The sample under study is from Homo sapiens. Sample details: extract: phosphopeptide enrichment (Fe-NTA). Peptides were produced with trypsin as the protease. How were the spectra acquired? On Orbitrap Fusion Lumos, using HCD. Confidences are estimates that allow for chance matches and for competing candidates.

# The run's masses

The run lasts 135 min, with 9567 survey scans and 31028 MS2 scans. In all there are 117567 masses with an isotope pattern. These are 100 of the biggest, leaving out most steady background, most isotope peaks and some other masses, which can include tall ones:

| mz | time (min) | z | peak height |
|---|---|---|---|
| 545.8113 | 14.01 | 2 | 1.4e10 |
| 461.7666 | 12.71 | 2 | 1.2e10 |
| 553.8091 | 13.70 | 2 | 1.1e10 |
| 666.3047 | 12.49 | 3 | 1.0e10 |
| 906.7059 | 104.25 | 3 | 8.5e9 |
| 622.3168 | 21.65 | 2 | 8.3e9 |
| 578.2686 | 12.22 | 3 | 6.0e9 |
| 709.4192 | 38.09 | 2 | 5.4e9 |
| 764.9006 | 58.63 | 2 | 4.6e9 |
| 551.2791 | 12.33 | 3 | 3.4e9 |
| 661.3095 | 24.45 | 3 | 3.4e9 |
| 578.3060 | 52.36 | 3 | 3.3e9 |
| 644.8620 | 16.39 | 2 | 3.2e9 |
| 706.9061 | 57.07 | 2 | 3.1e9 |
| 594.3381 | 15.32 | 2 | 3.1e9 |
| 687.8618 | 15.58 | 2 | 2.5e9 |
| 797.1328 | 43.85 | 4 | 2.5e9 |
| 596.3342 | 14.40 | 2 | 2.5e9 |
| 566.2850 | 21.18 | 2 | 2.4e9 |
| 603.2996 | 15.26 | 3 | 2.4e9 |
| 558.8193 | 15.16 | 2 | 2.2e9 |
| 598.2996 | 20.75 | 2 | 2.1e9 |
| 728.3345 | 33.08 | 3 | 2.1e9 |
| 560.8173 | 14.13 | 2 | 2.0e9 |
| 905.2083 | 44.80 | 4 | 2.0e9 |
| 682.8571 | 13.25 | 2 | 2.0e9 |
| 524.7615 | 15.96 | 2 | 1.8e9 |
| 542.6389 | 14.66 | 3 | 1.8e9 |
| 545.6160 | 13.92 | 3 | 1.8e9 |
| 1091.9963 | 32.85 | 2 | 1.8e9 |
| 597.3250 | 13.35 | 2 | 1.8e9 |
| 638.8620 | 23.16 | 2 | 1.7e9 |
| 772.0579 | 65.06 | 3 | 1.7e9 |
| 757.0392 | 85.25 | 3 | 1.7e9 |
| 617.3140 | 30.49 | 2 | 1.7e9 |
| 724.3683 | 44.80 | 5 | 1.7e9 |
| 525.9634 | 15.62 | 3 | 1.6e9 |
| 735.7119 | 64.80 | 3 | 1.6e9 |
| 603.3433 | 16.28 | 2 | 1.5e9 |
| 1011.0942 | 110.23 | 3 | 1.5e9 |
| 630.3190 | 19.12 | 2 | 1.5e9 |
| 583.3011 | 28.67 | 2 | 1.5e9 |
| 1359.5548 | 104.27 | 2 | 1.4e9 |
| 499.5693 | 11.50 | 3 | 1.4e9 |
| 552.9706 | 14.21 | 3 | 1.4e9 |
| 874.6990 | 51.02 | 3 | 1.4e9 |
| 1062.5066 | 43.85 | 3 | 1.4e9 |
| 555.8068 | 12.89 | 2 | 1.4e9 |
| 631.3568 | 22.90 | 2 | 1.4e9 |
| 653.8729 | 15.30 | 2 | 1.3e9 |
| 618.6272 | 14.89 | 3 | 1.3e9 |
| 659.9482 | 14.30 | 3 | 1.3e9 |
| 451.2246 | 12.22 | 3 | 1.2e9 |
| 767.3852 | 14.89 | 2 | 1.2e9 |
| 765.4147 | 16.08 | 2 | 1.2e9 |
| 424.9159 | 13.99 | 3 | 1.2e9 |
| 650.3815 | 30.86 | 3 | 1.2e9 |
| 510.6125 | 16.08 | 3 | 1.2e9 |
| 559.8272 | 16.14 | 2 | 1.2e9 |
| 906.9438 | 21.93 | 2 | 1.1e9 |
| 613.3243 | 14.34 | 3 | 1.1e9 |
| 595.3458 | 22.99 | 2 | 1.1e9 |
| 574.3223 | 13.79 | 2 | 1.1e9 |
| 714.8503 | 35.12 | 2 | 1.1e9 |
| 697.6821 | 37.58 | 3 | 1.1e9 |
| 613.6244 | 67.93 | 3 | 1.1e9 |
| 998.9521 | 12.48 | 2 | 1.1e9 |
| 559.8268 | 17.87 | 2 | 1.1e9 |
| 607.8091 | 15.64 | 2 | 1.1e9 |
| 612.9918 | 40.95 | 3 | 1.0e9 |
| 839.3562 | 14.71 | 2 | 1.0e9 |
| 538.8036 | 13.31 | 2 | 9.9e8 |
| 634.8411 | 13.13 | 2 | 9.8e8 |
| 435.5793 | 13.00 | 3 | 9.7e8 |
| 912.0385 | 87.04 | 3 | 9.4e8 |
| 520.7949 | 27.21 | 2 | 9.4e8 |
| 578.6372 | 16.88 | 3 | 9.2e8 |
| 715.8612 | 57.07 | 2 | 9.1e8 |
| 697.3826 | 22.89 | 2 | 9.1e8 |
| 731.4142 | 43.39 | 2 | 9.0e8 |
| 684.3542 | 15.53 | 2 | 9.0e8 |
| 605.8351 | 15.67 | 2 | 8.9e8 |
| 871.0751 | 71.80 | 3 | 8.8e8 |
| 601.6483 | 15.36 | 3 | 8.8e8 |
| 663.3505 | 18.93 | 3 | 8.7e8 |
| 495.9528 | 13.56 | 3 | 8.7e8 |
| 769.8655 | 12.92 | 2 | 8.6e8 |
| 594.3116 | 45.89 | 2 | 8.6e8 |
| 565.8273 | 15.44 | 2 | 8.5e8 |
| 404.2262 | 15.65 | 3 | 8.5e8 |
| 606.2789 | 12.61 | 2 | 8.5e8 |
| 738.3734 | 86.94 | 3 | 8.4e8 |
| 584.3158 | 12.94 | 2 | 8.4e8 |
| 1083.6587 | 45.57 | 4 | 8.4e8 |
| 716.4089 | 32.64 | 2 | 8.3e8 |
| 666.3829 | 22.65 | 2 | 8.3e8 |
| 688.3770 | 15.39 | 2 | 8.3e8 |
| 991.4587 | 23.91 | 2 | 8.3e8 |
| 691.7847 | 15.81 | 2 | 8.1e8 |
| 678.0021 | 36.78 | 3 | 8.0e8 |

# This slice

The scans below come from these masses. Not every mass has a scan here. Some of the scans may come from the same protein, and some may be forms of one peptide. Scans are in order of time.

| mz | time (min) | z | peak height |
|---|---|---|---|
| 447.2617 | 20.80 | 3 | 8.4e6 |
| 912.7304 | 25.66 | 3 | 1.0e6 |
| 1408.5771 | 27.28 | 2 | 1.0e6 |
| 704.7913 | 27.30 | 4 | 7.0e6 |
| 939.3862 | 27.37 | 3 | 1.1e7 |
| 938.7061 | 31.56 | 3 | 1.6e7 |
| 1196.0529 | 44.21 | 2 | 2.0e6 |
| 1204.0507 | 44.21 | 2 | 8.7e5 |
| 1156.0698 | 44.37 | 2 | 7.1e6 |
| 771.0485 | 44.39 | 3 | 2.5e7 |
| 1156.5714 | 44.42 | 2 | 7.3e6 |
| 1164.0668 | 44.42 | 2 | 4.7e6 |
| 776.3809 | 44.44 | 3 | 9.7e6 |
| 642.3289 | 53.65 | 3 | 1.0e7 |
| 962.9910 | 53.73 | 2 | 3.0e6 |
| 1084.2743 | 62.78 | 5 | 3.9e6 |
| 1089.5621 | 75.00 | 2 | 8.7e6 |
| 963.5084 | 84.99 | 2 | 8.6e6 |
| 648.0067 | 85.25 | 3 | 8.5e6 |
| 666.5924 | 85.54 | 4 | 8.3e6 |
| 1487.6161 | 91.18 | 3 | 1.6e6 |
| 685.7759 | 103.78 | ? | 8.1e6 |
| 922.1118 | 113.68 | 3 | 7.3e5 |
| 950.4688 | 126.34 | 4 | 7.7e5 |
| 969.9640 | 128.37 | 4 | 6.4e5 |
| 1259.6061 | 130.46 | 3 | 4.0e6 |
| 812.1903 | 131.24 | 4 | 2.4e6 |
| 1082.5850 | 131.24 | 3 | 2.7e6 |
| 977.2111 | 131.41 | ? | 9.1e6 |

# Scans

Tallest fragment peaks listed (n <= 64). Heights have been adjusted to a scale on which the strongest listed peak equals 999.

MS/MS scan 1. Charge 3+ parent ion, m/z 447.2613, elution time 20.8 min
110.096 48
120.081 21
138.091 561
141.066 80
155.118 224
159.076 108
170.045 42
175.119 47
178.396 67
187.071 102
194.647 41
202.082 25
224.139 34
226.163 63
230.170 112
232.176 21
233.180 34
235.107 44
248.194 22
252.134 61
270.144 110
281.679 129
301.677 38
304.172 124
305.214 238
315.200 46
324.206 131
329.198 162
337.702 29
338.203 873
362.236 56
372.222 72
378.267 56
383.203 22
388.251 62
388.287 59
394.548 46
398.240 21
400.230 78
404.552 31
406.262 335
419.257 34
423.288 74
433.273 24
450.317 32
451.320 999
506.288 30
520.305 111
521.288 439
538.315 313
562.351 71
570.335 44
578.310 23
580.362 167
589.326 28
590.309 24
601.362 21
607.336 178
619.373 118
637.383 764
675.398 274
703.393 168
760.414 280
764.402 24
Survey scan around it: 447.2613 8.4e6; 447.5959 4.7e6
Peptide: (tmtpro)-TDS(-h2o)IGEK(tmtpro) (90%)
Protein: Protein MON2 homolog (MON2, Q7Z3U7)
Marked peaks: 451.32 (y1), 226.16 (y1²⁺), 580.36 (y2), 637.38 (y3), 406.26 (b1), 521.29 (b2), 590.31 (b3), 703.39 (b4), 760.41 (b5), 562.35 (y2-H2O), 281.68 (y2-H2O²⁺), 619.37 (y3-H2O), 378.27 (a1), 675.40 (a4), 159.08 (internal GE-CO), 187.07 (internal GE), 305.21 (intact tag)

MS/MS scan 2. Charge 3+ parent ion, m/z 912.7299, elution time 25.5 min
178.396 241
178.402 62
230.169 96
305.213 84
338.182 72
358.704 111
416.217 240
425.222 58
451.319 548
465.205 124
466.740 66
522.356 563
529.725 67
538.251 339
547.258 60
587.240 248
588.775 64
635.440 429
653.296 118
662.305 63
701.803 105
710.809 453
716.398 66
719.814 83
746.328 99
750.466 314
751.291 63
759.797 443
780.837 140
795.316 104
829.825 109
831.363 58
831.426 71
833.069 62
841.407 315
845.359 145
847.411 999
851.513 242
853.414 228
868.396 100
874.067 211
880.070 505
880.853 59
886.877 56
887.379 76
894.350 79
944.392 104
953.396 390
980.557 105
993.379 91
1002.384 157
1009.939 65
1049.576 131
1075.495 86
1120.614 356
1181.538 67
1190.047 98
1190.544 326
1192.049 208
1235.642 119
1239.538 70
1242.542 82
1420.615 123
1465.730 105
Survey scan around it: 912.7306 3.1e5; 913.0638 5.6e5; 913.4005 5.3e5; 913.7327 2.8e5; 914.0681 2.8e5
Peptide: (tmtpro)-GRES(ph)DEDTEDAS(ph)ETDLAK(tmtpro) (99%)
Protein: Sin3 histone deacetylase corepressor complex component SDS3 (SUDS3, Q9H7L9)
Marked peaks: 451.32 (y1), 522.36 (y2), 635.44 (y3), 750.47 (y4), 851.51 (y5), 980.56 (y6), 465.21 (b5²⁺), 529.73 (b6²⁺), 587.24 (b7²⁺), 759.80 (b10²⁺), 795.32 (b11²⁺), 1049.58 (y7-H3PO4), 1120.61 (y8-H3PO4), 1235.64 (y9-H3PO4), 1465.73 (y11-H3PO4), 831.36 (y12-NH3²⁺), 953.40 (y14-NH3²⁺), 716.40 (b4-H3PO4), 358.70 (b4-H3PO4²⁺), 831.43 (b5-H3PO4), 416.22 (b5-H3PO4²⁺), 1075.50 (b7-H3PO4), 538.25 (b7-H3PO4²⁺), 588.78 (b8-H3PO4²⁺), 653.30 (b9-H3PO4²⁺), 1420.62 (b10-H3PO4), 710.81 (b10-H3PO4²⁺), 751.29 (b10-NH3²⁺), 746.33 (b11-H3PO4²⁺), 829.83 (b12-H3PO4²⁺), 894.35 (b13-H3PO4²⁺), 1002.38 (b15-H3PO4²⁺), 880.07 (parent-H3PO4³⁺), 305.21 (intact tag)

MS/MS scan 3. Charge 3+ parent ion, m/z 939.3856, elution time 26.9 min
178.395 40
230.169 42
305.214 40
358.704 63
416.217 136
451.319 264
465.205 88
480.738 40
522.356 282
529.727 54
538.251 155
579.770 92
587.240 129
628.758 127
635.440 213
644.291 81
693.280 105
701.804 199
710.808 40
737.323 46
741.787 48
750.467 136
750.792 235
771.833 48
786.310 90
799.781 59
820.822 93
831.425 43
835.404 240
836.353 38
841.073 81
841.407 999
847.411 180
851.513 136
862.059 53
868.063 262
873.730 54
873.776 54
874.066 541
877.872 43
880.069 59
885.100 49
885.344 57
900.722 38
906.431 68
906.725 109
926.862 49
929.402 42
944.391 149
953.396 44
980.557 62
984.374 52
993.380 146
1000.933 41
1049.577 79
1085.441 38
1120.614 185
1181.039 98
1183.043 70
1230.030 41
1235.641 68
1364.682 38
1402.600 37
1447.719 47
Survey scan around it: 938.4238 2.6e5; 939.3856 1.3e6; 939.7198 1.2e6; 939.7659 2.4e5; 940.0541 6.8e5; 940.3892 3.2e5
Compared with scan 2, this peptide measures about 79.97 Da heavier. Shared peaks include scan 2's b6²⁺, b7²⁺, y1, y2, y3, y4, y5 and y6. Shifted by that mass, divided by the ion's charge: scan 2's b10²⁺ to 799.78.
Peptide: (tmtpro)-GRES(ph)DEDT(ph)EDAS(ph)ETDLAK(tmtpro) (90%)
Protein: Sin3 histone deacetylase corepressor complex component SDS3 (SUDS3, Q9H7L9)
Marked peaks: 451.32 (y1), 522.36 (y2), 635.44 (y3), 750.47 (y4), 851.51 (y5), 980.56 (y6), 929.40 (b5), 465.21 (b5²⁺), 529.73 (b6²⁺), 587.24 (b7²⁺), 799.78 (b10²⁺), 1049.58 (y7-H3PO4), 1120.61 (y8-H3PO4), 1235.64 (y9-H3PO4), 1364.68 (y10-H3PO4), 993.38 (y14-NH3²⁺), 358.70 (b4-H3PO4²⁺), 831.43 (b5-H3PO4), 416.22 (b5-H3PO4²⁺), 480.74 (b6-H3PO4²⁺), 538.25 (b7-H3PO4²⁺), 628.76 (b8-H3PO4²⁺), 693.28 (b9-H3PO4²⁺), 750.79 (b10-H3PO4²⁺), 786.31 (b11-H3PO4²⁺), 906.73 (parent-H3PO4³⁺), 305.21 (intact tag)

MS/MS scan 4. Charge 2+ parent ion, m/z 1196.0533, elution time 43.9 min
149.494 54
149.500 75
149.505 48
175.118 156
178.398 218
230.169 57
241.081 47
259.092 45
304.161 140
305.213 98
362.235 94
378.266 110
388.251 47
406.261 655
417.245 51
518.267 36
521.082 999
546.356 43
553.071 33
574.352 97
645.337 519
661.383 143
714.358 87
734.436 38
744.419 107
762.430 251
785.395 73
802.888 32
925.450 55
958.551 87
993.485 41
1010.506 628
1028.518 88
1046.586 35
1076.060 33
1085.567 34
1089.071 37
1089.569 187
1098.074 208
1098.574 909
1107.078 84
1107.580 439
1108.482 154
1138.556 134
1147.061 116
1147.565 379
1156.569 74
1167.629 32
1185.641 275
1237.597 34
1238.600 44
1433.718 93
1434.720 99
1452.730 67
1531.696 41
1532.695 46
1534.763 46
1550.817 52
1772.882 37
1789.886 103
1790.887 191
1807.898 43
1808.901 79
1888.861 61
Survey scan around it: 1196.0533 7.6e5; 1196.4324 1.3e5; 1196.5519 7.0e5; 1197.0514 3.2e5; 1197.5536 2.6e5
Peptide: (tmtpro)-TPASTPVSGT(ph)PQAS(ph)PMIER (70%) or (tmtpro)-TPASTPVS(ph)GTPQAS(ph)PMIER (30%)
The site of the modification is ambiguous.
Protein: BAR/IMD domain-containing adapter protein 2-like 1 (BAIAP2L1, Q9UHR4)
Marked peaks, taking the likeliest candidate: 175.12 (y1), 304.16 (y2), 417.25 (y3), 645.34 (y5), 1108.48 (y9), 406.26 (b1), 574.35 (b3), 661.38 (b4), 762.43 (b5), 958.55 (b7), 714.36 (y6-H3PO4), 785.40 (y7-H3PO4), 1010.51 (y9-H3PO4), 1531.70 (y14-H3PO4), 744.42 (b5-H2O), 1185.64 (b10-H3PO4), 378.27 (a1), 546.36 (a3), 734.44 (a5), 1147.06 (parent-H3PO4²⁺), 305.21 (intact tag), 1532.70 (y14-H3PO4 isotope)

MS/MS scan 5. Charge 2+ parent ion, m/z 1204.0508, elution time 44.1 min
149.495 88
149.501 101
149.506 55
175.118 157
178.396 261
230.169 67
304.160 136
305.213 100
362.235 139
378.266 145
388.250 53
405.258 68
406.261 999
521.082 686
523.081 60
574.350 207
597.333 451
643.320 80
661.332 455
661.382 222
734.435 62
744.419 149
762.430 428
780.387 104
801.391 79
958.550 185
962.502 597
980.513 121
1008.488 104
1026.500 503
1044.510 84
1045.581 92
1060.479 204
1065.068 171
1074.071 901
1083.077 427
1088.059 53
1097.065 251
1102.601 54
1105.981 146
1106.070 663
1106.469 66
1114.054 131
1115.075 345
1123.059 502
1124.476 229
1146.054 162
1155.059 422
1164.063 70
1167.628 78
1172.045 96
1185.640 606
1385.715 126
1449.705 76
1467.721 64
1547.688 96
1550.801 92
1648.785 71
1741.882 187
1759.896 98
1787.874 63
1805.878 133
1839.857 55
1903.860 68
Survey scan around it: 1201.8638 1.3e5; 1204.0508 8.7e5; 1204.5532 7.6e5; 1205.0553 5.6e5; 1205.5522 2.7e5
Peptide: (tmtpro)-TPASTPVSGT(ph)PQAS(ph)PM(ox)IER (99%)
Protein: BAR/IMD domain-containing adapter protein 2-like 1 (BAIAP2L1, Q9UHR4)
Marked peaks: 175.12 (y1), 304.16 (y2), 661.33 (y5), 1124.48 (y9), 406.26 (b1), 574.35 (b3), 661.38 (b4), 762.43 (b5), 958.55 (b7), 1045.58 (b8), 1102.60 (b9), 597.33 (y5-CH4SO), 643.32 (y5-H2O), 801.39 (y7-H3PO4), 1026.50 (y9-H3PO4), 1060.48 (y9-CH4SO), 1106.47 (y9-H2O), 1547.69 (y14-H3PO4), 1903.86 (y18-H3PO4), 744.42 (b5-H2O), 1185.64 (b10-H3PO4), 1648.79 (b14-H3PO4), 378.27 (a1), 734.44 (a5), 1155.06 (parent-H3PO4²⁺), 1172.05 (parent-CH4SO²⁺), 305.21 (intact tag)

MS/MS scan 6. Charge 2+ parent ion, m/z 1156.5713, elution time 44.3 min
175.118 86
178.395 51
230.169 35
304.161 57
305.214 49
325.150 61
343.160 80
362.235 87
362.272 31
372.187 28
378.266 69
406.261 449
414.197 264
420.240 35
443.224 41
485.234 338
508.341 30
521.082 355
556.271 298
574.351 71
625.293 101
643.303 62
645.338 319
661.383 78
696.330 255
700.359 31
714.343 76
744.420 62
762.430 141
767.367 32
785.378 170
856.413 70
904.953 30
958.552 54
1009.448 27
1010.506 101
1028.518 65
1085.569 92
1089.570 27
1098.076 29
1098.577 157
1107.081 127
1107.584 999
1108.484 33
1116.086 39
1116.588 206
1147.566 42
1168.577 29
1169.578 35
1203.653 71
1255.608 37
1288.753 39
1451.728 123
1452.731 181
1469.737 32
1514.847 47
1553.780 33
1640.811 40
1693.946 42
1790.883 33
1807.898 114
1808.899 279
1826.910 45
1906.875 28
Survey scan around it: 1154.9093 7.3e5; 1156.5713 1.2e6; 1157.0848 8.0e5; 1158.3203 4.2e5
Peptide: (tmtpro)-TPASTPVSGTPQAS(ph)PMIER as its M+1 isotope (98%)
Protein: BAR/IMD domain-containing adapter protein 2-like 1 (BAIAP2L1, Q9UHR4)
Marked peaks: 175.12 (y1), 304.16 (y2), 645.34 (y5), 1108.48 (y9), 406.26 (b1), 574.35 (b3), 661.38 (b4), 762.43 (b5), 958.55 (b7), 1203.65 (b10), 1010.51 (y9-H3PO4), 1168.58 (y11-H3PO4), 1255.61 (y12-H3PO4), 1451.73 (y14-H3PO4), 1807.90 (y18-H3PO4), 744.42 (b5-H2O), 378.27 (a1), 1107.08 (parent-H3PO4²⁺), 343.16 (internal SGTP), 305.21 (intact tag), 1107.58 (parent-H3PO4²⁺ isotope), 1169.58 (y11-H3PO4 isotope), 1452.73 (y14-H3PO4 isotope), 1808.90 (y18-H3PO4 isotope)

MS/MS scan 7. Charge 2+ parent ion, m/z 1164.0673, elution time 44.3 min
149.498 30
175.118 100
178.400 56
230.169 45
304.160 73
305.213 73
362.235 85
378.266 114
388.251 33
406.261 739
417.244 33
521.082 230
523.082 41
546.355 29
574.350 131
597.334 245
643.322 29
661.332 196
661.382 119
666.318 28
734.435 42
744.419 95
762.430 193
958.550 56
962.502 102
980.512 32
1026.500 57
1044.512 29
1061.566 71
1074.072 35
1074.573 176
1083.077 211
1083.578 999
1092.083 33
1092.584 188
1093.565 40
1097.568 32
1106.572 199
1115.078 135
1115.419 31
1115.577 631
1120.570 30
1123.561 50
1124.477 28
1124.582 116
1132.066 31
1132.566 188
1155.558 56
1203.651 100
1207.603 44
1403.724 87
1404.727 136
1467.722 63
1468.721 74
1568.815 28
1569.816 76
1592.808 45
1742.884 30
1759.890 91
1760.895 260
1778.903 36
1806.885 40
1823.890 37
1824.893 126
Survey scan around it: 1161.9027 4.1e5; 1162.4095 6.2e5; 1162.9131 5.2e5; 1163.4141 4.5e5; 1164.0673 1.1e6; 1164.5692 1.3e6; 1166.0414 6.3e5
Against scan 5, the neutral mass is about 79.97 Da lighter. Recurring here: that scan's b3, b4, b5, b7, y1, y2, y5 and y9.
Peptide: (tmtpro)-TPASTPVSGTPQAS(ph)PM(ox)IER (99%)
Protein: BAR/IMD domain-containing adapter protein 2-like 1 (BAIAP2L1, Q9UHR4)
Marked peaks: 175.12 (y1), 304.16 (y2), 417.24 (y3), 661.33 (y5), 1124.48 (y9), 406.26 (b1), 574.35 (b3), 661.38 (b4), 762.43 (b5), 958.55 (b7), 1203.65 (b10), 597.33 (y5-CH4SO), 643.32 (y5-H2O), 1026.50 (y9-H3PO4), 1467.72 (y14-H3PO4), 1823.89 (y18-H3PO4), 744.42 (b5-H2O), 1568.82 (b14-H3PO4), 378.27 (a1), 546.36 (a3), 734.44 (a5), 1115.08 (parent-H3PO4²⁺), 1132.07 (parent-CH4SO²⁺), 1155.56 (parent-NH3²⁺), 305.21 (intact tag), 1468.72 (y14-H3PO4 isotope)

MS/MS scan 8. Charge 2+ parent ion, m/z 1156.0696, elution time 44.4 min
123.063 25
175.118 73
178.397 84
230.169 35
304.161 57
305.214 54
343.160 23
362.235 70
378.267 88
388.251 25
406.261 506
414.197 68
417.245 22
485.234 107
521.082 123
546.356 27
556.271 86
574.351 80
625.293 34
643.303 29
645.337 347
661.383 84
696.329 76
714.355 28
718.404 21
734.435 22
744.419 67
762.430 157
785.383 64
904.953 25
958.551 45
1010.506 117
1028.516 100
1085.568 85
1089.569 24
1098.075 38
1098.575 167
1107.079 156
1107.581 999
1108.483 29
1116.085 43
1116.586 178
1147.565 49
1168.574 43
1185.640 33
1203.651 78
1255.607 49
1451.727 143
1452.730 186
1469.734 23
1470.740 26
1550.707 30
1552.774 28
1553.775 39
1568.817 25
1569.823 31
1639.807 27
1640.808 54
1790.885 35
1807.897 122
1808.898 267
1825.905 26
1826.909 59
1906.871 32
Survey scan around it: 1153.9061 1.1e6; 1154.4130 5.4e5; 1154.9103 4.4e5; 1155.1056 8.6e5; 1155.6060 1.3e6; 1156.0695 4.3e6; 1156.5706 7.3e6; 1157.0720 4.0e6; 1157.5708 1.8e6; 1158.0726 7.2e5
Against scan 7, the neutral mass is about 16.00 Da lighter. The peaks in common include that scan's b3, b4, b5, b7, b10, y1, y2 and y3. Moved by the same mass: that scan's y5 to 645.34, y9 to 1108.48.
Peptide: (tmtpro)-TPASTPVSGTPQAS(ph)PMIER (99%)
Protein: BAR/IMD domain-containing adapter protein 2-like 1 (BAIAP2L1, Q9UHR4)
Marked peaks: 175.12 (y1), 304.16 (y2), 417.25 (y3), 645.34 (y5), 1108.48 (y9), 406.26 (b1), 574.35 (b3), 661.38 (b4), 762.43 (b5), 958.55 (b7), 1203.65 (b10), 714.36 (y6-H3PO4), 1010.51 (y9-H3PO4), 1168.57 (y11-H3PO4), 1255.61 (y12-H3PO4), 1451.73 (y14-H3PO4), 1552.77 (y15-H3PO4), 1639.81 (y16-H3PO4), 1807.90 (y18-H3PO4), 744.42 (b5-H2O), 1185.64 (b10-H2O), 1568.82 (b14-H3PO4), 378.27 (a1), 546.36 (a3), 734.44 (a5), 1107.08 (parent-H3PO4²⁺), 343.16 (internal SGTP), 305.21 (intact tag), 1452.73 (y14-H3PO4 isotope), 1553.78 (y15-H3PO4 isotope), 1569.82 (b14-H3PO4 isotope)

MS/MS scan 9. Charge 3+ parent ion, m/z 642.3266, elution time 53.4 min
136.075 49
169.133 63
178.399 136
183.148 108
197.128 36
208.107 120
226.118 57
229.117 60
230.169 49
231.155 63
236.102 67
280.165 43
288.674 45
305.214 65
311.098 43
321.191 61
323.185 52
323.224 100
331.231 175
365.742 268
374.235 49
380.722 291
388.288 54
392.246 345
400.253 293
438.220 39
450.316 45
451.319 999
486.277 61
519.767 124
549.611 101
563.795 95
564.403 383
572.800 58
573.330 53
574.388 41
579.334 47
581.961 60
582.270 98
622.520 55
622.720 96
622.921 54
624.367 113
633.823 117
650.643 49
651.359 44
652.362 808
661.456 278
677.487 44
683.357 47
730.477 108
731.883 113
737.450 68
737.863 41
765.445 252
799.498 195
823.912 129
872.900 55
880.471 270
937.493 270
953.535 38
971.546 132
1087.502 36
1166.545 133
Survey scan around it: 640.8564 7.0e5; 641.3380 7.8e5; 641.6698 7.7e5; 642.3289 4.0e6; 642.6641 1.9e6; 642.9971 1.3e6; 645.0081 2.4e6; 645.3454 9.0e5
Peptide: (tmtpro)-SPYIDGC(cam)S(ph)PIK(tmtpro) (99%)
Protein: Protein aurora borealis (BORA, Q6PGQ7)
Marked peaks: 451.32 (y1), 564.40 (y2), 661.46 (y3), 331.23 (y3²⁺), 392.25 (b1), 652.36 (b3), 765.45 (b4), 880.47 (b5), 937.49 (b6), 730.48 (y4-H3PO4), 365.74 (y4-H3PO4²⁺), 1166.55 (b8-H3PO4), 624.37 (a3), 737.45 (a4), 229.12 (internal ID), 136.08 (imm. Y), 305.21 (intact tag)

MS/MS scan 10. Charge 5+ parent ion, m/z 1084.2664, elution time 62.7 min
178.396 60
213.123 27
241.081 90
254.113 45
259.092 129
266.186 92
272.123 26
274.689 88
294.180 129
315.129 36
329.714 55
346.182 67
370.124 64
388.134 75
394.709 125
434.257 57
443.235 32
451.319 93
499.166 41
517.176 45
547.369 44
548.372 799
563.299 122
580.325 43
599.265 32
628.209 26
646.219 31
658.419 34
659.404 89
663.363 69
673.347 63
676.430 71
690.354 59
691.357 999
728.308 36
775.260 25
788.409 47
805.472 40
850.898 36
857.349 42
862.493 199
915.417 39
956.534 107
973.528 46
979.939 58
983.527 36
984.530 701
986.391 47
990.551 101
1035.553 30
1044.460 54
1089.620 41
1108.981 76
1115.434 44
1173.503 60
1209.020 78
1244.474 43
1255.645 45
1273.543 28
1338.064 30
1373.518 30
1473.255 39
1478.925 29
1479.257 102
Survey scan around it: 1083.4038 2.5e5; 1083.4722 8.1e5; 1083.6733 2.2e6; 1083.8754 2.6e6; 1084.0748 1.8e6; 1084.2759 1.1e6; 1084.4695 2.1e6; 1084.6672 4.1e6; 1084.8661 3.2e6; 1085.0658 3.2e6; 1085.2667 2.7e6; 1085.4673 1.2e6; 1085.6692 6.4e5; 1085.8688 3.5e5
Peptide: not identified

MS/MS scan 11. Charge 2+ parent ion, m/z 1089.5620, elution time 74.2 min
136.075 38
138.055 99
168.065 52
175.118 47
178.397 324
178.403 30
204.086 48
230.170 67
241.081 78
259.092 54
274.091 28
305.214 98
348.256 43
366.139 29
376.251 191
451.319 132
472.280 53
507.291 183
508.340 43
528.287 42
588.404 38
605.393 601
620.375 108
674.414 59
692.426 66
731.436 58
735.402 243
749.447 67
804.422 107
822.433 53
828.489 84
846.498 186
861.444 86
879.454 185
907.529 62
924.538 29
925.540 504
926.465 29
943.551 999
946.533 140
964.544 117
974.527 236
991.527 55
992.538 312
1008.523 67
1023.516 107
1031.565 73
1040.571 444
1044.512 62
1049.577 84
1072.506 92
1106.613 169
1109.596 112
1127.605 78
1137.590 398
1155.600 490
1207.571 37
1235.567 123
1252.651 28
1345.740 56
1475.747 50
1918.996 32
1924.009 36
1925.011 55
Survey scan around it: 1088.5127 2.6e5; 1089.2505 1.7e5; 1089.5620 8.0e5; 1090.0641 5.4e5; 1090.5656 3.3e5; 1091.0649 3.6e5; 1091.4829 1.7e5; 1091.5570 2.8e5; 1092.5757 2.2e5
Peptide: (tmtpro)-AMLDS(ph)GIYPPGSPGK(tmtpro) (98%)
Protein: SNARE-associated protein Snapin (SNAPIN, O95295)
Marked peaks: 451.32 (y1), 508.34 (y2), 605.39 (y3), 692.43 (y4), 749.45 (y5), 846.50 (y6), 943.55 (y7), 472.28 (y7²⁺), 1106.61 (y8), 376.25 (b1), 507.29 (b2), 620.38 (b3), 735.40 (b4), 1072.51 (b7), 1235.57 (b8), 674.41 (y4-H2O), 731.44 (y5-H2O), 828.49 (y6-H2O), 925.54 (y7-H2O), 1345.74 (y11-H3PO4), 804.42 (b5-H3PO4), 861.44 (b6-H3PO4), 974.53 (b7-H3PO4), 1137.59 (b8-H3PO4), 1475.75 (b12-H3PO4), 348.26 (a1), 1044.51 (a7), 1207.57 (a8), 1040.57 (parent-H3PO4²⁺), 136.08 (imm. Y), 305.21 (intact tag)

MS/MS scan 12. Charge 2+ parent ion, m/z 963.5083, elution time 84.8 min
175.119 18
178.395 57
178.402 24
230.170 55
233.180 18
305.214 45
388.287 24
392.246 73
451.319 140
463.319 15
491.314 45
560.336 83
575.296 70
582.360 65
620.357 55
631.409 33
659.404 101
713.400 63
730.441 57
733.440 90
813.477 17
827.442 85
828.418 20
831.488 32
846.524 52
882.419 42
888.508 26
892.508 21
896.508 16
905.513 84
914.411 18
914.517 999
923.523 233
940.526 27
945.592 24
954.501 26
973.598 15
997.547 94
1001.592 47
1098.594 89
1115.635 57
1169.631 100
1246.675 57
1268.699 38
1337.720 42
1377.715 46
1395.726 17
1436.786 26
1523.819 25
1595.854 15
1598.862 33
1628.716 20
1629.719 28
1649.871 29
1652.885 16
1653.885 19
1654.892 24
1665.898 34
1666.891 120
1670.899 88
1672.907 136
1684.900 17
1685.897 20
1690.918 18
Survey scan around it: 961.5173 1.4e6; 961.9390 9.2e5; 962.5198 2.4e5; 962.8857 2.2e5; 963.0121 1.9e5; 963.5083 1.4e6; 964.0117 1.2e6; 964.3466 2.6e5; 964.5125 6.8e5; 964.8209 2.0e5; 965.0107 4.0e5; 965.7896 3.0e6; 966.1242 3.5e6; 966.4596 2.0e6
Peptide: (tmtpro)-SVS(ph)VATGLNMMK(tmtpro) (99%)
Protein: BAR/IMD domain-containing adapter protein 2-like 1 (BAIAP2L1, Q9UHR4)
Marked peaks: 451.32 (y1), 582.36 (y2), 713.40 (y3), 827.44 (y4), 940.53 (y5), 997.55 (y6), 1098.59 (y7), 1169.63 (y8), 1268.70 (y9), 392.25 (b1), 491.31 (b2), 828.42 (b5), 1337.72 (y10-H3PO4), 1436.79 (y11-H3PO4), 560.34 (b3-H3PO4), 659.40 (b4-H3PO4), 730.44 (b5-H3PO4), 831.49 (b6-H3PO4), 888.51 (b7-H3PO4), 1001.59 (b8-H3PO4), 1115.64 (b9-H3PO4), 1246.68 (b10-H3PO4), 1377.72 (b11-H3PO4), 463.32 (a2), 914.52 (parent-H3PO4²⁺), 954.50 (parent-H2O²⁺), 305.21 (intact tag)

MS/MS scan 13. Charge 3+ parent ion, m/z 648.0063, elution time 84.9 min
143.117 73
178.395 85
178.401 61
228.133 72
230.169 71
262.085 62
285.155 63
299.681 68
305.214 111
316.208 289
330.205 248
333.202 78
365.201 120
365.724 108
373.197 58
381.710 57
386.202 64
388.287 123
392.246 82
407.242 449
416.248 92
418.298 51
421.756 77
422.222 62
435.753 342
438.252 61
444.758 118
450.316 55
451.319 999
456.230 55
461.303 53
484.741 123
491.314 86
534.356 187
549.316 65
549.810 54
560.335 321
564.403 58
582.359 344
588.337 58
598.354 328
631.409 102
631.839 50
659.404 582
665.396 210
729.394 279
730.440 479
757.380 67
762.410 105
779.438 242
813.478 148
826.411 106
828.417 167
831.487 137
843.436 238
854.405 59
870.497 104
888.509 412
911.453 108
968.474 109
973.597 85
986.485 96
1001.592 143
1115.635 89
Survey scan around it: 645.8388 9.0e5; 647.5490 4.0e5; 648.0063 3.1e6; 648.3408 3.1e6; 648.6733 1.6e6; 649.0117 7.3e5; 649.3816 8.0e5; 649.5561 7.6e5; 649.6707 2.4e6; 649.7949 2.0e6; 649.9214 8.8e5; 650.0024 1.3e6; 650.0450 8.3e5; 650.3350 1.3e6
Relative to scan 12, the neutral mass is about 16.00 Da heavier. The peaks in common include scan 12's b1, b2, b5, y1 and y2. Shifted by that mass: that scan's y3 to 729.39, y4 to 843.44.
Peptide: (tmtpro)-SVS(ph)VATGLNM(ox)MK(tmtpro) (55%) or (tmtpro)-SVS(ph)VATGLNMM(ox)K(tmtpro) (40%)
The site of the modification is ambiguous.
Protein: BAR/IMD domain-containing adapter protein 2-like 1 (BAIAP2L1, Q9UHR4)
Marked peaks, taking the likeliest candidate: 451.32 (y1), 582.36 (y2), 729.39 (y3), 365.20 (y3²⁺), 843.44 (y4), 422.22 (y4²⁺), 392.25 (b1), 491.31 (b2), 757.38 (b4), 828.42 (b5), 986.49 (b7), 665.40 (y3-CH4SO), 333.20 (y3-CH4SO²⁺), 779.44 (y4-CH4SO), 826.41 (y4-NH3), 560.34 (b3-H3PO4), 659.40 (b4-H3PO4), 730.44 (b5-H3PO4), 831.49 (b6-H3PO4), 911.45 (b6-H2O), 888.51 (b7-H3PO4), 968.47 (b7-H2O), 1001.59 (b8-H3PO4), 1115.64 (b9-H3PO4), 228.13 (internal LN), 262.09 (internal NM(ox)), 285.16 (internal GLN), 386.20 (internal TGLN), 305.21 (intact tag)

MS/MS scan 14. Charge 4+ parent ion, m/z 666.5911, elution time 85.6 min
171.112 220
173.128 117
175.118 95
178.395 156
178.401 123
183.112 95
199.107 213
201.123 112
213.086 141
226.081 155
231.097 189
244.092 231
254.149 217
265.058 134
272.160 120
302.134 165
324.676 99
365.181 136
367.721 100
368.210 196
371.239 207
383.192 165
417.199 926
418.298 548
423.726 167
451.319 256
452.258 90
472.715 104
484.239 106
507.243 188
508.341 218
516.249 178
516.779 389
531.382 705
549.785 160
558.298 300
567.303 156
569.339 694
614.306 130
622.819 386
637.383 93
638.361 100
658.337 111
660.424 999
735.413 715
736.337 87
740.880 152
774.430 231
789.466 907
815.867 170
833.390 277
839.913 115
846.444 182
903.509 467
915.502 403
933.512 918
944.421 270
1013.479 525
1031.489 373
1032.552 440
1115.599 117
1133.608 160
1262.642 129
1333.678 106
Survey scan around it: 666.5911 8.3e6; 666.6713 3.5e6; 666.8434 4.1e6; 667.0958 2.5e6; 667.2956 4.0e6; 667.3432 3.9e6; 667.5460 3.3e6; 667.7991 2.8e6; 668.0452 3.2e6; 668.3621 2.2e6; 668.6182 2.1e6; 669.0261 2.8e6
Peptide: (tmtpro)-LLEENETEAVTVPTPS(ph)PTPVR (99%)
Protein: BAR/IMD domain-containing adapter protein 2-like 1 (BAIAP2L1, Q9UHR4)
Marked peaks: 175.12 (y1), 371.24 (y3), 569.34 (y5), 736.34 (y6), 833.39 (y7), 417.20 (y7²⁺), 1031.49 (y9), 516.25 (y9²⁺), 418.30 (b1), 531.38 (b2), 660.42 (b3), 789.47 (b4), 903.51 (b5), 1032.55 (b6), 1133.61 (b7), 1262.64 (b8), 1333.68 (b9), 638.36 (y6-H3PO4), 735.41 (y7-H3PO4), 368.21 (y7-H3PO4²⁺), 933.51 (y9-H3PO4), 1013.48 (y9-H2O), 507.24 (y9-H2O²⁺), 171.11 (internal AV), 173.13 (internal VT-CO), 183.11 (internal VT-H2O), 199.11 (internal PT), 201.12 (internal VT), 213.09 (internal ET-H2O), 226.08 (internal EN-H2O), 231.10 (internal ET), 244.09 (internal EN), 254.15 (internal AVT-H2O), 265.06 (internal PS(ph)), 272.16 (internal AVT), 302.13 (internal TEA)

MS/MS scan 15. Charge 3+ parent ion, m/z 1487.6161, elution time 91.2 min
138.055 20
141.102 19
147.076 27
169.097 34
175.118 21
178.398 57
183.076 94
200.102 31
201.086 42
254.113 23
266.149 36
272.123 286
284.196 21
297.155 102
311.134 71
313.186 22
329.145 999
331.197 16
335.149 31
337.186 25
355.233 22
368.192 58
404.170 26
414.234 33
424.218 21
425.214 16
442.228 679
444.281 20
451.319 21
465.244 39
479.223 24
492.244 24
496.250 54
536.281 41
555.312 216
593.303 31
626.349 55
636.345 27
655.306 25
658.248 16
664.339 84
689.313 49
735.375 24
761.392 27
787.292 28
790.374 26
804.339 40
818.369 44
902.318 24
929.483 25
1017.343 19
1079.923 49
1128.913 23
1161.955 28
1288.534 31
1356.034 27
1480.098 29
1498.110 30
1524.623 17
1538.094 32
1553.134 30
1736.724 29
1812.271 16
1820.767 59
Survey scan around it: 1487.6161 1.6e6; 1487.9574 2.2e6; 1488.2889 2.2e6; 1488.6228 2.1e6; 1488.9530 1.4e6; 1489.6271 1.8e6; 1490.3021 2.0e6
Peptide: (ac)-SAAGLLAPAPAQAGAPPAPEYYPEEDEELES(ph)AEDDERS(ph)C(cam)R (85%) or something unlisted (15%)
Protein: Sin3 histone deacetylase corepressor complex component SDS3 (SUDS3, Q9H7L9)
Marked peaks: 175.12 (y1), 335.15 (y2), 658.25 (y4), 787.29 (y5), 902.32 (y6), 1017.34 (y7), 201.09 (b2), 272.12 (b3), 329.15 (b4), 442.23 (b5), 555.31 (b6), 626.35 (b7), 404.17 (y3-H3PO4), 689.31 (y5-H3PO4), 804.34 (y6-H3PO4), 1128.91 (y18-H3PO4²⁺), 183.08 (b2-H2O), 254.11 (b3-H2O), 311.13 (b4-H2O), 424.22 (b5-H2O), 414.23 (a5), 141.10 (internal AP-CO), 169.10 (internal AP), 200.10 (internal AQ), 266.15 (internal PAP), 284.20 (internal GLL), 297.16 (internal PAQ), 313.19 (internal AAGL), 337.19 (internal APAP), 355.23 (internal AGLL), 368.19 (internal APAQ), 425.21 (internal PAQAG), 465.24 (internal PAPAQ), 492.24 (internal PPAPE), 496.25 (internal PAQAGA), 536.28 (internal PAPAQA), 655.31 (internal PPAPEY)

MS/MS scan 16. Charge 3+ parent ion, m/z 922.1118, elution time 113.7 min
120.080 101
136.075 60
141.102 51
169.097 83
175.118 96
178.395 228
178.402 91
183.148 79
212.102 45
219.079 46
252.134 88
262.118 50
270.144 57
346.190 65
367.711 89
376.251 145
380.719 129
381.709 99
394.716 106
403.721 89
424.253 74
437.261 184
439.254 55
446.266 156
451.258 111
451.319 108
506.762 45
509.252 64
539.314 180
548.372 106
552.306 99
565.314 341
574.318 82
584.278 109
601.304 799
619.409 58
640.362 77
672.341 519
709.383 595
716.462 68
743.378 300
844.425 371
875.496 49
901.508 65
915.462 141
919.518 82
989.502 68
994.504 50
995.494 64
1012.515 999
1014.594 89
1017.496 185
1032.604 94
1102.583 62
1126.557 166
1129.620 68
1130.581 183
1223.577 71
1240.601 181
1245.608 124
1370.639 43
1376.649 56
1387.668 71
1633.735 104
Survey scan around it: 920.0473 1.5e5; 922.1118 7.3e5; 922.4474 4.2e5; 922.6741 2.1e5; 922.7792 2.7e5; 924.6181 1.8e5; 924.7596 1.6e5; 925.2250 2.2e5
Peptide: (tmtpro)-AYTS(ph)PLIDMFNNPATAAPNSQR as its M+1 isotope (99%)
Protein: BAR/IMD domain-containing adapter protein 2-like 1 (BAIAP2L1, Q9UHR4)
Marked peaks: 175.12 (y1), 601.30 (y5), 672.34 (y6), 743.38 (y7), 844.43 (y8), 915.46 (y9), 1012.52 (y10), 506.76 (y10²⁺), 1126.56 (y11), 1240.60 (y12), 1387.67 (y13), 1633.74 (y15), 376.25 (b1), 539.31 (b2), 640.36 (b3), 1017.50 (b6), 1130.58 (b7), 1245.61 (b8), 1376.65 (b9), 584.28 (y5-NH3), 994.50 (y10-H2O), 995.49 (y10-NH3), 1223.58 (y12-NH3), 1370.64 (y13-NH3), 709.38 (b4-H3PO4), 919.52 (b6-H3PO4), 1032.60 (b7-H3PO4), 989.50 (a6), 1102.58 (a7), 141.10 (internal PA-CO), 169.10 (internal PA), 212.10 (internal NP), 252.13 (internal PAT-H2O), 262.12 (internal FN), 270.14 (internal PAT), 439.25 (internal PLID), 120.08 (imm. F), 136.08 (imm. Y)

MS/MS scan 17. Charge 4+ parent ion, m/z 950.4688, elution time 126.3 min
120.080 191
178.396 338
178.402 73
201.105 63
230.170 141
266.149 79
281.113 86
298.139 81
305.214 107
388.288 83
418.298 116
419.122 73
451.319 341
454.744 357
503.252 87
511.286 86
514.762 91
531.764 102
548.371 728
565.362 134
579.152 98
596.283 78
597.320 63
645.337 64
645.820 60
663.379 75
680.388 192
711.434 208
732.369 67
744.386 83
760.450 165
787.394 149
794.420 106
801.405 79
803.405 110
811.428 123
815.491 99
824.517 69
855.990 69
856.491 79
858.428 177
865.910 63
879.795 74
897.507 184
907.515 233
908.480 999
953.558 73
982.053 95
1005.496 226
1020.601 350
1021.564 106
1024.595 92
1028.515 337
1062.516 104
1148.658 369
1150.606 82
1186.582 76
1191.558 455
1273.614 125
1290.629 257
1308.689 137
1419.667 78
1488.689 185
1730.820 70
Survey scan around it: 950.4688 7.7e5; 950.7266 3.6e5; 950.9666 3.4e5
Peptide: (tmtpro)-IMNMIEEIK(tmtpro)T(ph)PAST(ph)PVSGTPQASPMIER as its M+2 isotope (55%) or (tmtpro)-IMNMIEEIK(tmtpro)T(ph)PAS(ph)TPVSGTPQASPMIER as its M+2 isotope (30%) or something unlisted (15%)
The site of the modification is ambiguous.
Protein: BAR/IMD domain-containing adapter protein 2-like 1 (BAIAP2L1, Q9UHR4)
Marked peaks, taking the likeliest candidate: 645.34 (y5), 732.37 (y6), 803.41 (y7), 1028.52 (y9), 514.76 (y9²⁺), 1186.58 (y11), 1273.61 (y12), 418.30 (b1), 663.38 (b3), 794.42 (b4), 855.99 (b9²⁺), 897.51 (b10-H3PO4²⁺), 305.21 (intact tag), 856.49 (b9²⁺ isotope)

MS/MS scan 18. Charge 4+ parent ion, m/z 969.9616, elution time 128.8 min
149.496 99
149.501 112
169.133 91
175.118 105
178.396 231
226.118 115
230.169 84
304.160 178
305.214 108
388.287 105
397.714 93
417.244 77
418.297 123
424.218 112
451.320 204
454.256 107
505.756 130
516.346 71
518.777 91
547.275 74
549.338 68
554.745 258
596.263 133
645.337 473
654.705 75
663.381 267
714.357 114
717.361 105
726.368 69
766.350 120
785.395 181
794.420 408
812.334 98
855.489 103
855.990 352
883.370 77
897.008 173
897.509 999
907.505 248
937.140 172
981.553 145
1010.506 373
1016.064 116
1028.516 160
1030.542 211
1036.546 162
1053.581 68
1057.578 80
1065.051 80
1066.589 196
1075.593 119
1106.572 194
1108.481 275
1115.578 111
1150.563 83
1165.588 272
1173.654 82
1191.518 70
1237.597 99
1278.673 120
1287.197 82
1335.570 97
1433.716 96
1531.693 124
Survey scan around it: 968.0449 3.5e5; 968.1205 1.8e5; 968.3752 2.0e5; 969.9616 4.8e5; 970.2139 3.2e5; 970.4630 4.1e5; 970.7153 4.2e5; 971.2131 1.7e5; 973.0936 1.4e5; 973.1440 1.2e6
Against scan 8, the neutral mass is about 1565.69 Da heavier. Shared peaks include that scan's y1, y2, y3, y5 and y9.
Peptide: (tmtpro)-IMNMIEEIK(tmtpro)T(ph)PASTPVSGT(ph)PQAS(ph)PMIER (95%)
Protein: BAR/IMD domain-containing adapter protein 2-like 1 (BAIAP2L1, Q9UHR4)
Marked peaks: 175.12 (y1), 304.16 (y2), 417.24 (y3), 645.34 (y5), 812.33 (y6), 883.37 (y7), 1108.48 (y9), 554.75 (y9²⁺), 418.30 (b1), 549.34 (b2), 663.38 (b3), 794.42 (b4), 907.51 (b5), 1036.55 (b6), 1165.59 (b7), 1278.67 (b8), 855.99 (b9²⁺), 1030.54 (b12²⁺), 714.36 (y6-H3PO4), 785.40 (y7-H3PO4), 1010.51 (y9-H3PO4), 505.76 (y9-H3PO4²⁺), 1191.52 (y10-H3PO4), 596.26 (y10-H3PO4²⁺), 1335.57 (y12-H3PO4), 1531.69 (y14-H3PO4), 766.35 (y14-H3PO4²⁺), 897.51 (b10-H3PO4²⁺), 981.55 (b12-H3PO4²⁺), 1065.05 (b13-H2O²⁺), 1075.59 (b14-H3PO4²⁺), 1115.58 (b14-H2O²⁺), 1173.65 (b16-H3PO4²⁺), 226.12 (internal PQ), 305.21 (intact tag)

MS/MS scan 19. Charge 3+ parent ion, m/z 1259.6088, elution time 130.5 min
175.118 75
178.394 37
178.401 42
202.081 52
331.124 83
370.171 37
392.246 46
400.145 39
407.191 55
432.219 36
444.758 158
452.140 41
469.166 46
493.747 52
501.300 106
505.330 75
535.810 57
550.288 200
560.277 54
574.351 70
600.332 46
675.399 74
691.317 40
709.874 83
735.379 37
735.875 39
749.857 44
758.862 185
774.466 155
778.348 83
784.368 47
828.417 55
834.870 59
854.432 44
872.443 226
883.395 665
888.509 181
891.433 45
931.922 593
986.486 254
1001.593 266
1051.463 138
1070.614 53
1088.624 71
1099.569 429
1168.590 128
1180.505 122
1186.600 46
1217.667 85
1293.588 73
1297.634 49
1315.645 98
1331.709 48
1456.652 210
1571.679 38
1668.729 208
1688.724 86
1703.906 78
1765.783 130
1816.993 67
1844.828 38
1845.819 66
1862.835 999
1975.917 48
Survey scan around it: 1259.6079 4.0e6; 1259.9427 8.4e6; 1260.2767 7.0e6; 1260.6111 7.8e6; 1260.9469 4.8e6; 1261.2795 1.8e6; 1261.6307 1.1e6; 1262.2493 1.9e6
Peptide: (tmtpro)-SIS(ph)TVNLSENSSVVIPPPDYLEC(cam)LSMGAAADR (95%)
Protein: BAR/IMD domain-containing adapter protein 2-like 1 (BAIAP2L1, Q9UHR4)
Marked peaks: 175.12 (y1), 432.22 (y4), 560.28 (y6), 691.32 (y7), 778.35 (y8), 891.43 (y9), 1051.46 (y10), 1180.51 (y11), 1293.59 (y12), 1456.65 (y13), 1571.68 (y14), 1668.73 (y15), 834.87 (y15²⁺), 1765.78 (y16), 883.40 (y16²⁺), 1862.84 (y17), 931.92 (y17²⁺), 1975.92 (y18), 392.25 (b1), 505.33 (b2), 872.44 (b5), 986.49 (b6), 1099.57 (b7), 1186.60 (b8), 1315.65 (b9), 1844.83 (y17-H2O), 1845.82 (y17-NH3), 574.35 (b3-H3PO4), 675.40 (b4-H3PO4), 774.47 (b5-H3PO4), 854.43 (b5-H2O), 888.51 (b6-H3PO4), 1001.59 (b7-H3PO4), 1088.62 (b8-H3PO4), 1168.59 (b8-H2O), 1217.67 (b9-H3PO4), 1297.63 (b9-H2O), 1331.71 (b10-H3PO4), 1703.91 (b14-H3PO4), 1816.99 (b15-H3PO4), 202.08 (internal NS), 331.12 (internal SEN), 407.19 (internal PPPD)

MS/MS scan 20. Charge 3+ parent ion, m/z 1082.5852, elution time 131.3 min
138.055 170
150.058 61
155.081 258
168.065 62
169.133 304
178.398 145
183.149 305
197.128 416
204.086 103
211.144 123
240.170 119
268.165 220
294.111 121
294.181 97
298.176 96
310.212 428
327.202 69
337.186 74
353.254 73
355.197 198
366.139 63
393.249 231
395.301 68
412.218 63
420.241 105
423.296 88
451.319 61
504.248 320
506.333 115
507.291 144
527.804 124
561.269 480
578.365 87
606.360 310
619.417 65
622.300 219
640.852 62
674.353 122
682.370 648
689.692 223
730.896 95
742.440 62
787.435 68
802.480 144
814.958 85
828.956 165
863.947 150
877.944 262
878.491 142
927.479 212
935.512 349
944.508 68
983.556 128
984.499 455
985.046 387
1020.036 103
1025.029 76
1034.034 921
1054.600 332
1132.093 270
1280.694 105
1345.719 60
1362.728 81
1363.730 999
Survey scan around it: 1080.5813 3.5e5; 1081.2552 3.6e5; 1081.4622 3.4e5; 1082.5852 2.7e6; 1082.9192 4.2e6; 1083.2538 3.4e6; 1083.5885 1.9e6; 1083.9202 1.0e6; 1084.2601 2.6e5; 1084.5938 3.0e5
Peptide: (tmtpro)-DSDK(tmtpro)PET(ph)PPVVNVPVPVLIGPISGM (99%)
Protein: Protein MON2 homolog (MON2, Q7Z3U7)
Marked peaks: 150.06 (y1), 294.11 (y3), 504.25 (y5), 561.27 (y6), 674.35 (y7), 787.44 (y8), 983.56 (y10), 420.24 (b1), 622.30 (b3), 1054.60 (b4), 527.80 (b4²⁺), 1280.69 (b6), 640.85 (b6²⁺), 877.94 (b10²⁺), 927.48 (b11²⁺), 984.50 (b12²⁺), 1034.03 (b13²⁺), 1132.09 (b15²⁺), 1363.73 (b7-H3PO4), 682.37 (b7-H3PO4²⁺), 730.90 (b8-H3PO4²⁺), 828.96 (b10-H3PO4²⁺), 878.49 (b11-H3PO4²⁺), 935.51 (b12-H3PO4²⁺), 985.05 (b13-H3PO4²⁺), 1025.03 (b13-H2O²⁺), 155.08 (internal GP), 169.13 (internal PV-CO), 183.15 (internal PI-CO), 197.13 (internal PV), 211.14 (internal PI), 268.17 (internal IGP), 294.18 (internal PPV), 298.18 (internal PIS), 310.21 (internal PVL), 355.20 (internal GPIS), 393.25 (internal PPVV), 423.30 (internal PVLI), 506.33 (internal PVPVL), 507.29 (internal PPVVN), 606.36 (internal PPVVNV), 619.42 (internal PVPVLI)

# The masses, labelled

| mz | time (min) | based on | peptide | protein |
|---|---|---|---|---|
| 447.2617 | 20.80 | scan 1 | (tmtpro)-TDS(-h2o)IGEK(tmtpro) | MON2 |
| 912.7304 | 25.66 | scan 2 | (tmtpro)-GRES(ph)DEDTEDAS(ph)ETDLAK(tmtpro) | SUDS3 |
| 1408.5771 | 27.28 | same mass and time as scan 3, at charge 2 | (tmtpro)-GRES(ph)DEDT(ph)EDAS(ph)ETDLAK(tmtpro) | SUDS3 |
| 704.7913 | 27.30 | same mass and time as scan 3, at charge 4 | (tmtpro)-GRES(ph)DEDT(ph)EDAS(ph)ETDLAK(tmtpro) | SUDS3 |
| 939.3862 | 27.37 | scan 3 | (tmtpro)-GRES(ph)DEDT(ph)EDAS(ph)ETDLAK(tmtpro) | SUDS3 |
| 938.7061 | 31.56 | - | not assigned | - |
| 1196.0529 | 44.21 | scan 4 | (tmtpro)-TPASTPVSGT(ph)PQAS(ph)PMIER (site uncertain) | BAIAP2L1 |
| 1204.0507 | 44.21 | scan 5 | (tmtpro)-TPASTPVSGT(ph)PQAS(ph)PM(ox)IER | BAIAP2L1 |
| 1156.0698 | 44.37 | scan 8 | (tmtpro)-TPASTPVSGTPQAS(ph)PMIER | BAIAP2L1 |
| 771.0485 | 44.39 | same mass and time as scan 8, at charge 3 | (tmtpro)-TPASTPVSGTPQAS(ph)PMIER | BAIAP2L1 |
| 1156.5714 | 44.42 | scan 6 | (tmtpro)-TPASTPVSGTPQAS(ph)PMIER as its M+1 isotope | BAIAP2L1 |
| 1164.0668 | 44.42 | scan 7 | (tmtpro)-TPASTPVSGTPQAS(ph)PM(ox)IER | BAIAP2L1 |
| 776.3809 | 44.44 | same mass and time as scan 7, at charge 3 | (tmtpro)-TPASTPVSGTPQAS(ph)PM(ox)IER | BAIAP2L1 |
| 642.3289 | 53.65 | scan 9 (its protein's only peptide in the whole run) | (tmtpro)-SPYIDGC(cam)S(ph)PIK(tmtpro) | BORA (rests on one peptide) |
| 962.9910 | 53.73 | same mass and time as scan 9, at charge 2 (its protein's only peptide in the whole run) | (tmtpro)-SPYIDGC(cam)S(ph)PIK(tmtpro) | BORA (rests on one peptide) |
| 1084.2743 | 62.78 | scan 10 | not assigned | - |
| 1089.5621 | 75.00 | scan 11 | (tmtpro)-AMLDS(ph)GIYPPGSPGK(tmtpro) | SNAPIN |
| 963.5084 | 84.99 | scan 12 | (tmtpro)-SVS(ph)VATGLNMMK(tmtpro) | BAIAP2L1 |
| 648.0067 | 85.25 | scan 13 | (tmtpro)-SVS(ph)VATGLNM(ox)MK(tmtpro) (site uncertain) | BAIAP2L1 |
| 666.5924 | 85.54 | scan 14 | (tmtpro)-LLEENETEAVTVPTPS(ph)PTPVR | BAIAP2L1 |
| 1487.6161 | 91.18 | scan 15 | (ac)-SAAGLLAPAPAQAGAPPAPEYYPEEDEELES(ph)AEDDERS(ph)C(cam)R | SUDS3 |
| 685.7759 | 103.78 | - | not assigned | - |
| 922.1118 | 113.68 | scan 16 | (tmtpro)-AYTS(ph)PLIDMFNNPATAAPNSQR as its M+1 isotope | BAIAP2L1 |
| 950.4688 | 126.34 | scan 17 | (tmtpro)-IMNMIEEIK(tmtpro)T(ph)PAST(ph)PVSGTPQASPMIER as its M+2 isotope (site uncertain) | BAIAP2L1 |
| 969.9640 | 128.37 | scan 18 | (tmtpro)-IMNMIEEIK(tmtpro)T(ph)PASTPVSGT(ph)PQAS(ph)PMIER | BAIAP2L1 |
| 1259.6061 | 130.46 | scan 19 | (tmtpro)-SIS(ph)TVNLSENSSVVIPPPDYLEC(cam)LSMGAAADR | BAIAP2L1 |
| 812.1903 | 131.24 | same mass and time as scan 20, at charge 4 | (tmtpro)-DSDK(tmtpro)PET(ph)PPVVNVPVPVLIGPISGM | MON2 |
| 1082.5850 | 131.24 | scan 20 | (tmtpro)-DSDK(tmtpro)PET(ph)PPVVNVPVPVLIGPISGM | MON2 |
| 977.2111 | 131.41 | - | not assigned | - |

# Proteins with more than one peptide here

- Scans 1 and 20: 2 peptides of Protein MON2 homolog (MON2, Q7Z3U7). These scans cover residues 1181-1205 and 1212-1218 of its 1717 residues.
- Scans 2, 3 and 15: 2 peptides of Sin3 histone deacetylase corepressor complex component SDS3 (SUDS3, Q9H7L9). These scans cover residues 2-59 of its 328 residues.
- Scans 4, 5, 6, 7, 8, 12, 13, 14, 16, 17, 18 and 19: 6 peptides of BAR/IMD domain-containing adapter protein 2-like 1 (BAIAP2L1, Q9UHR4). These scans cover residues 239-266, 292-313, 329-340 and 399-451 of its 511 residues.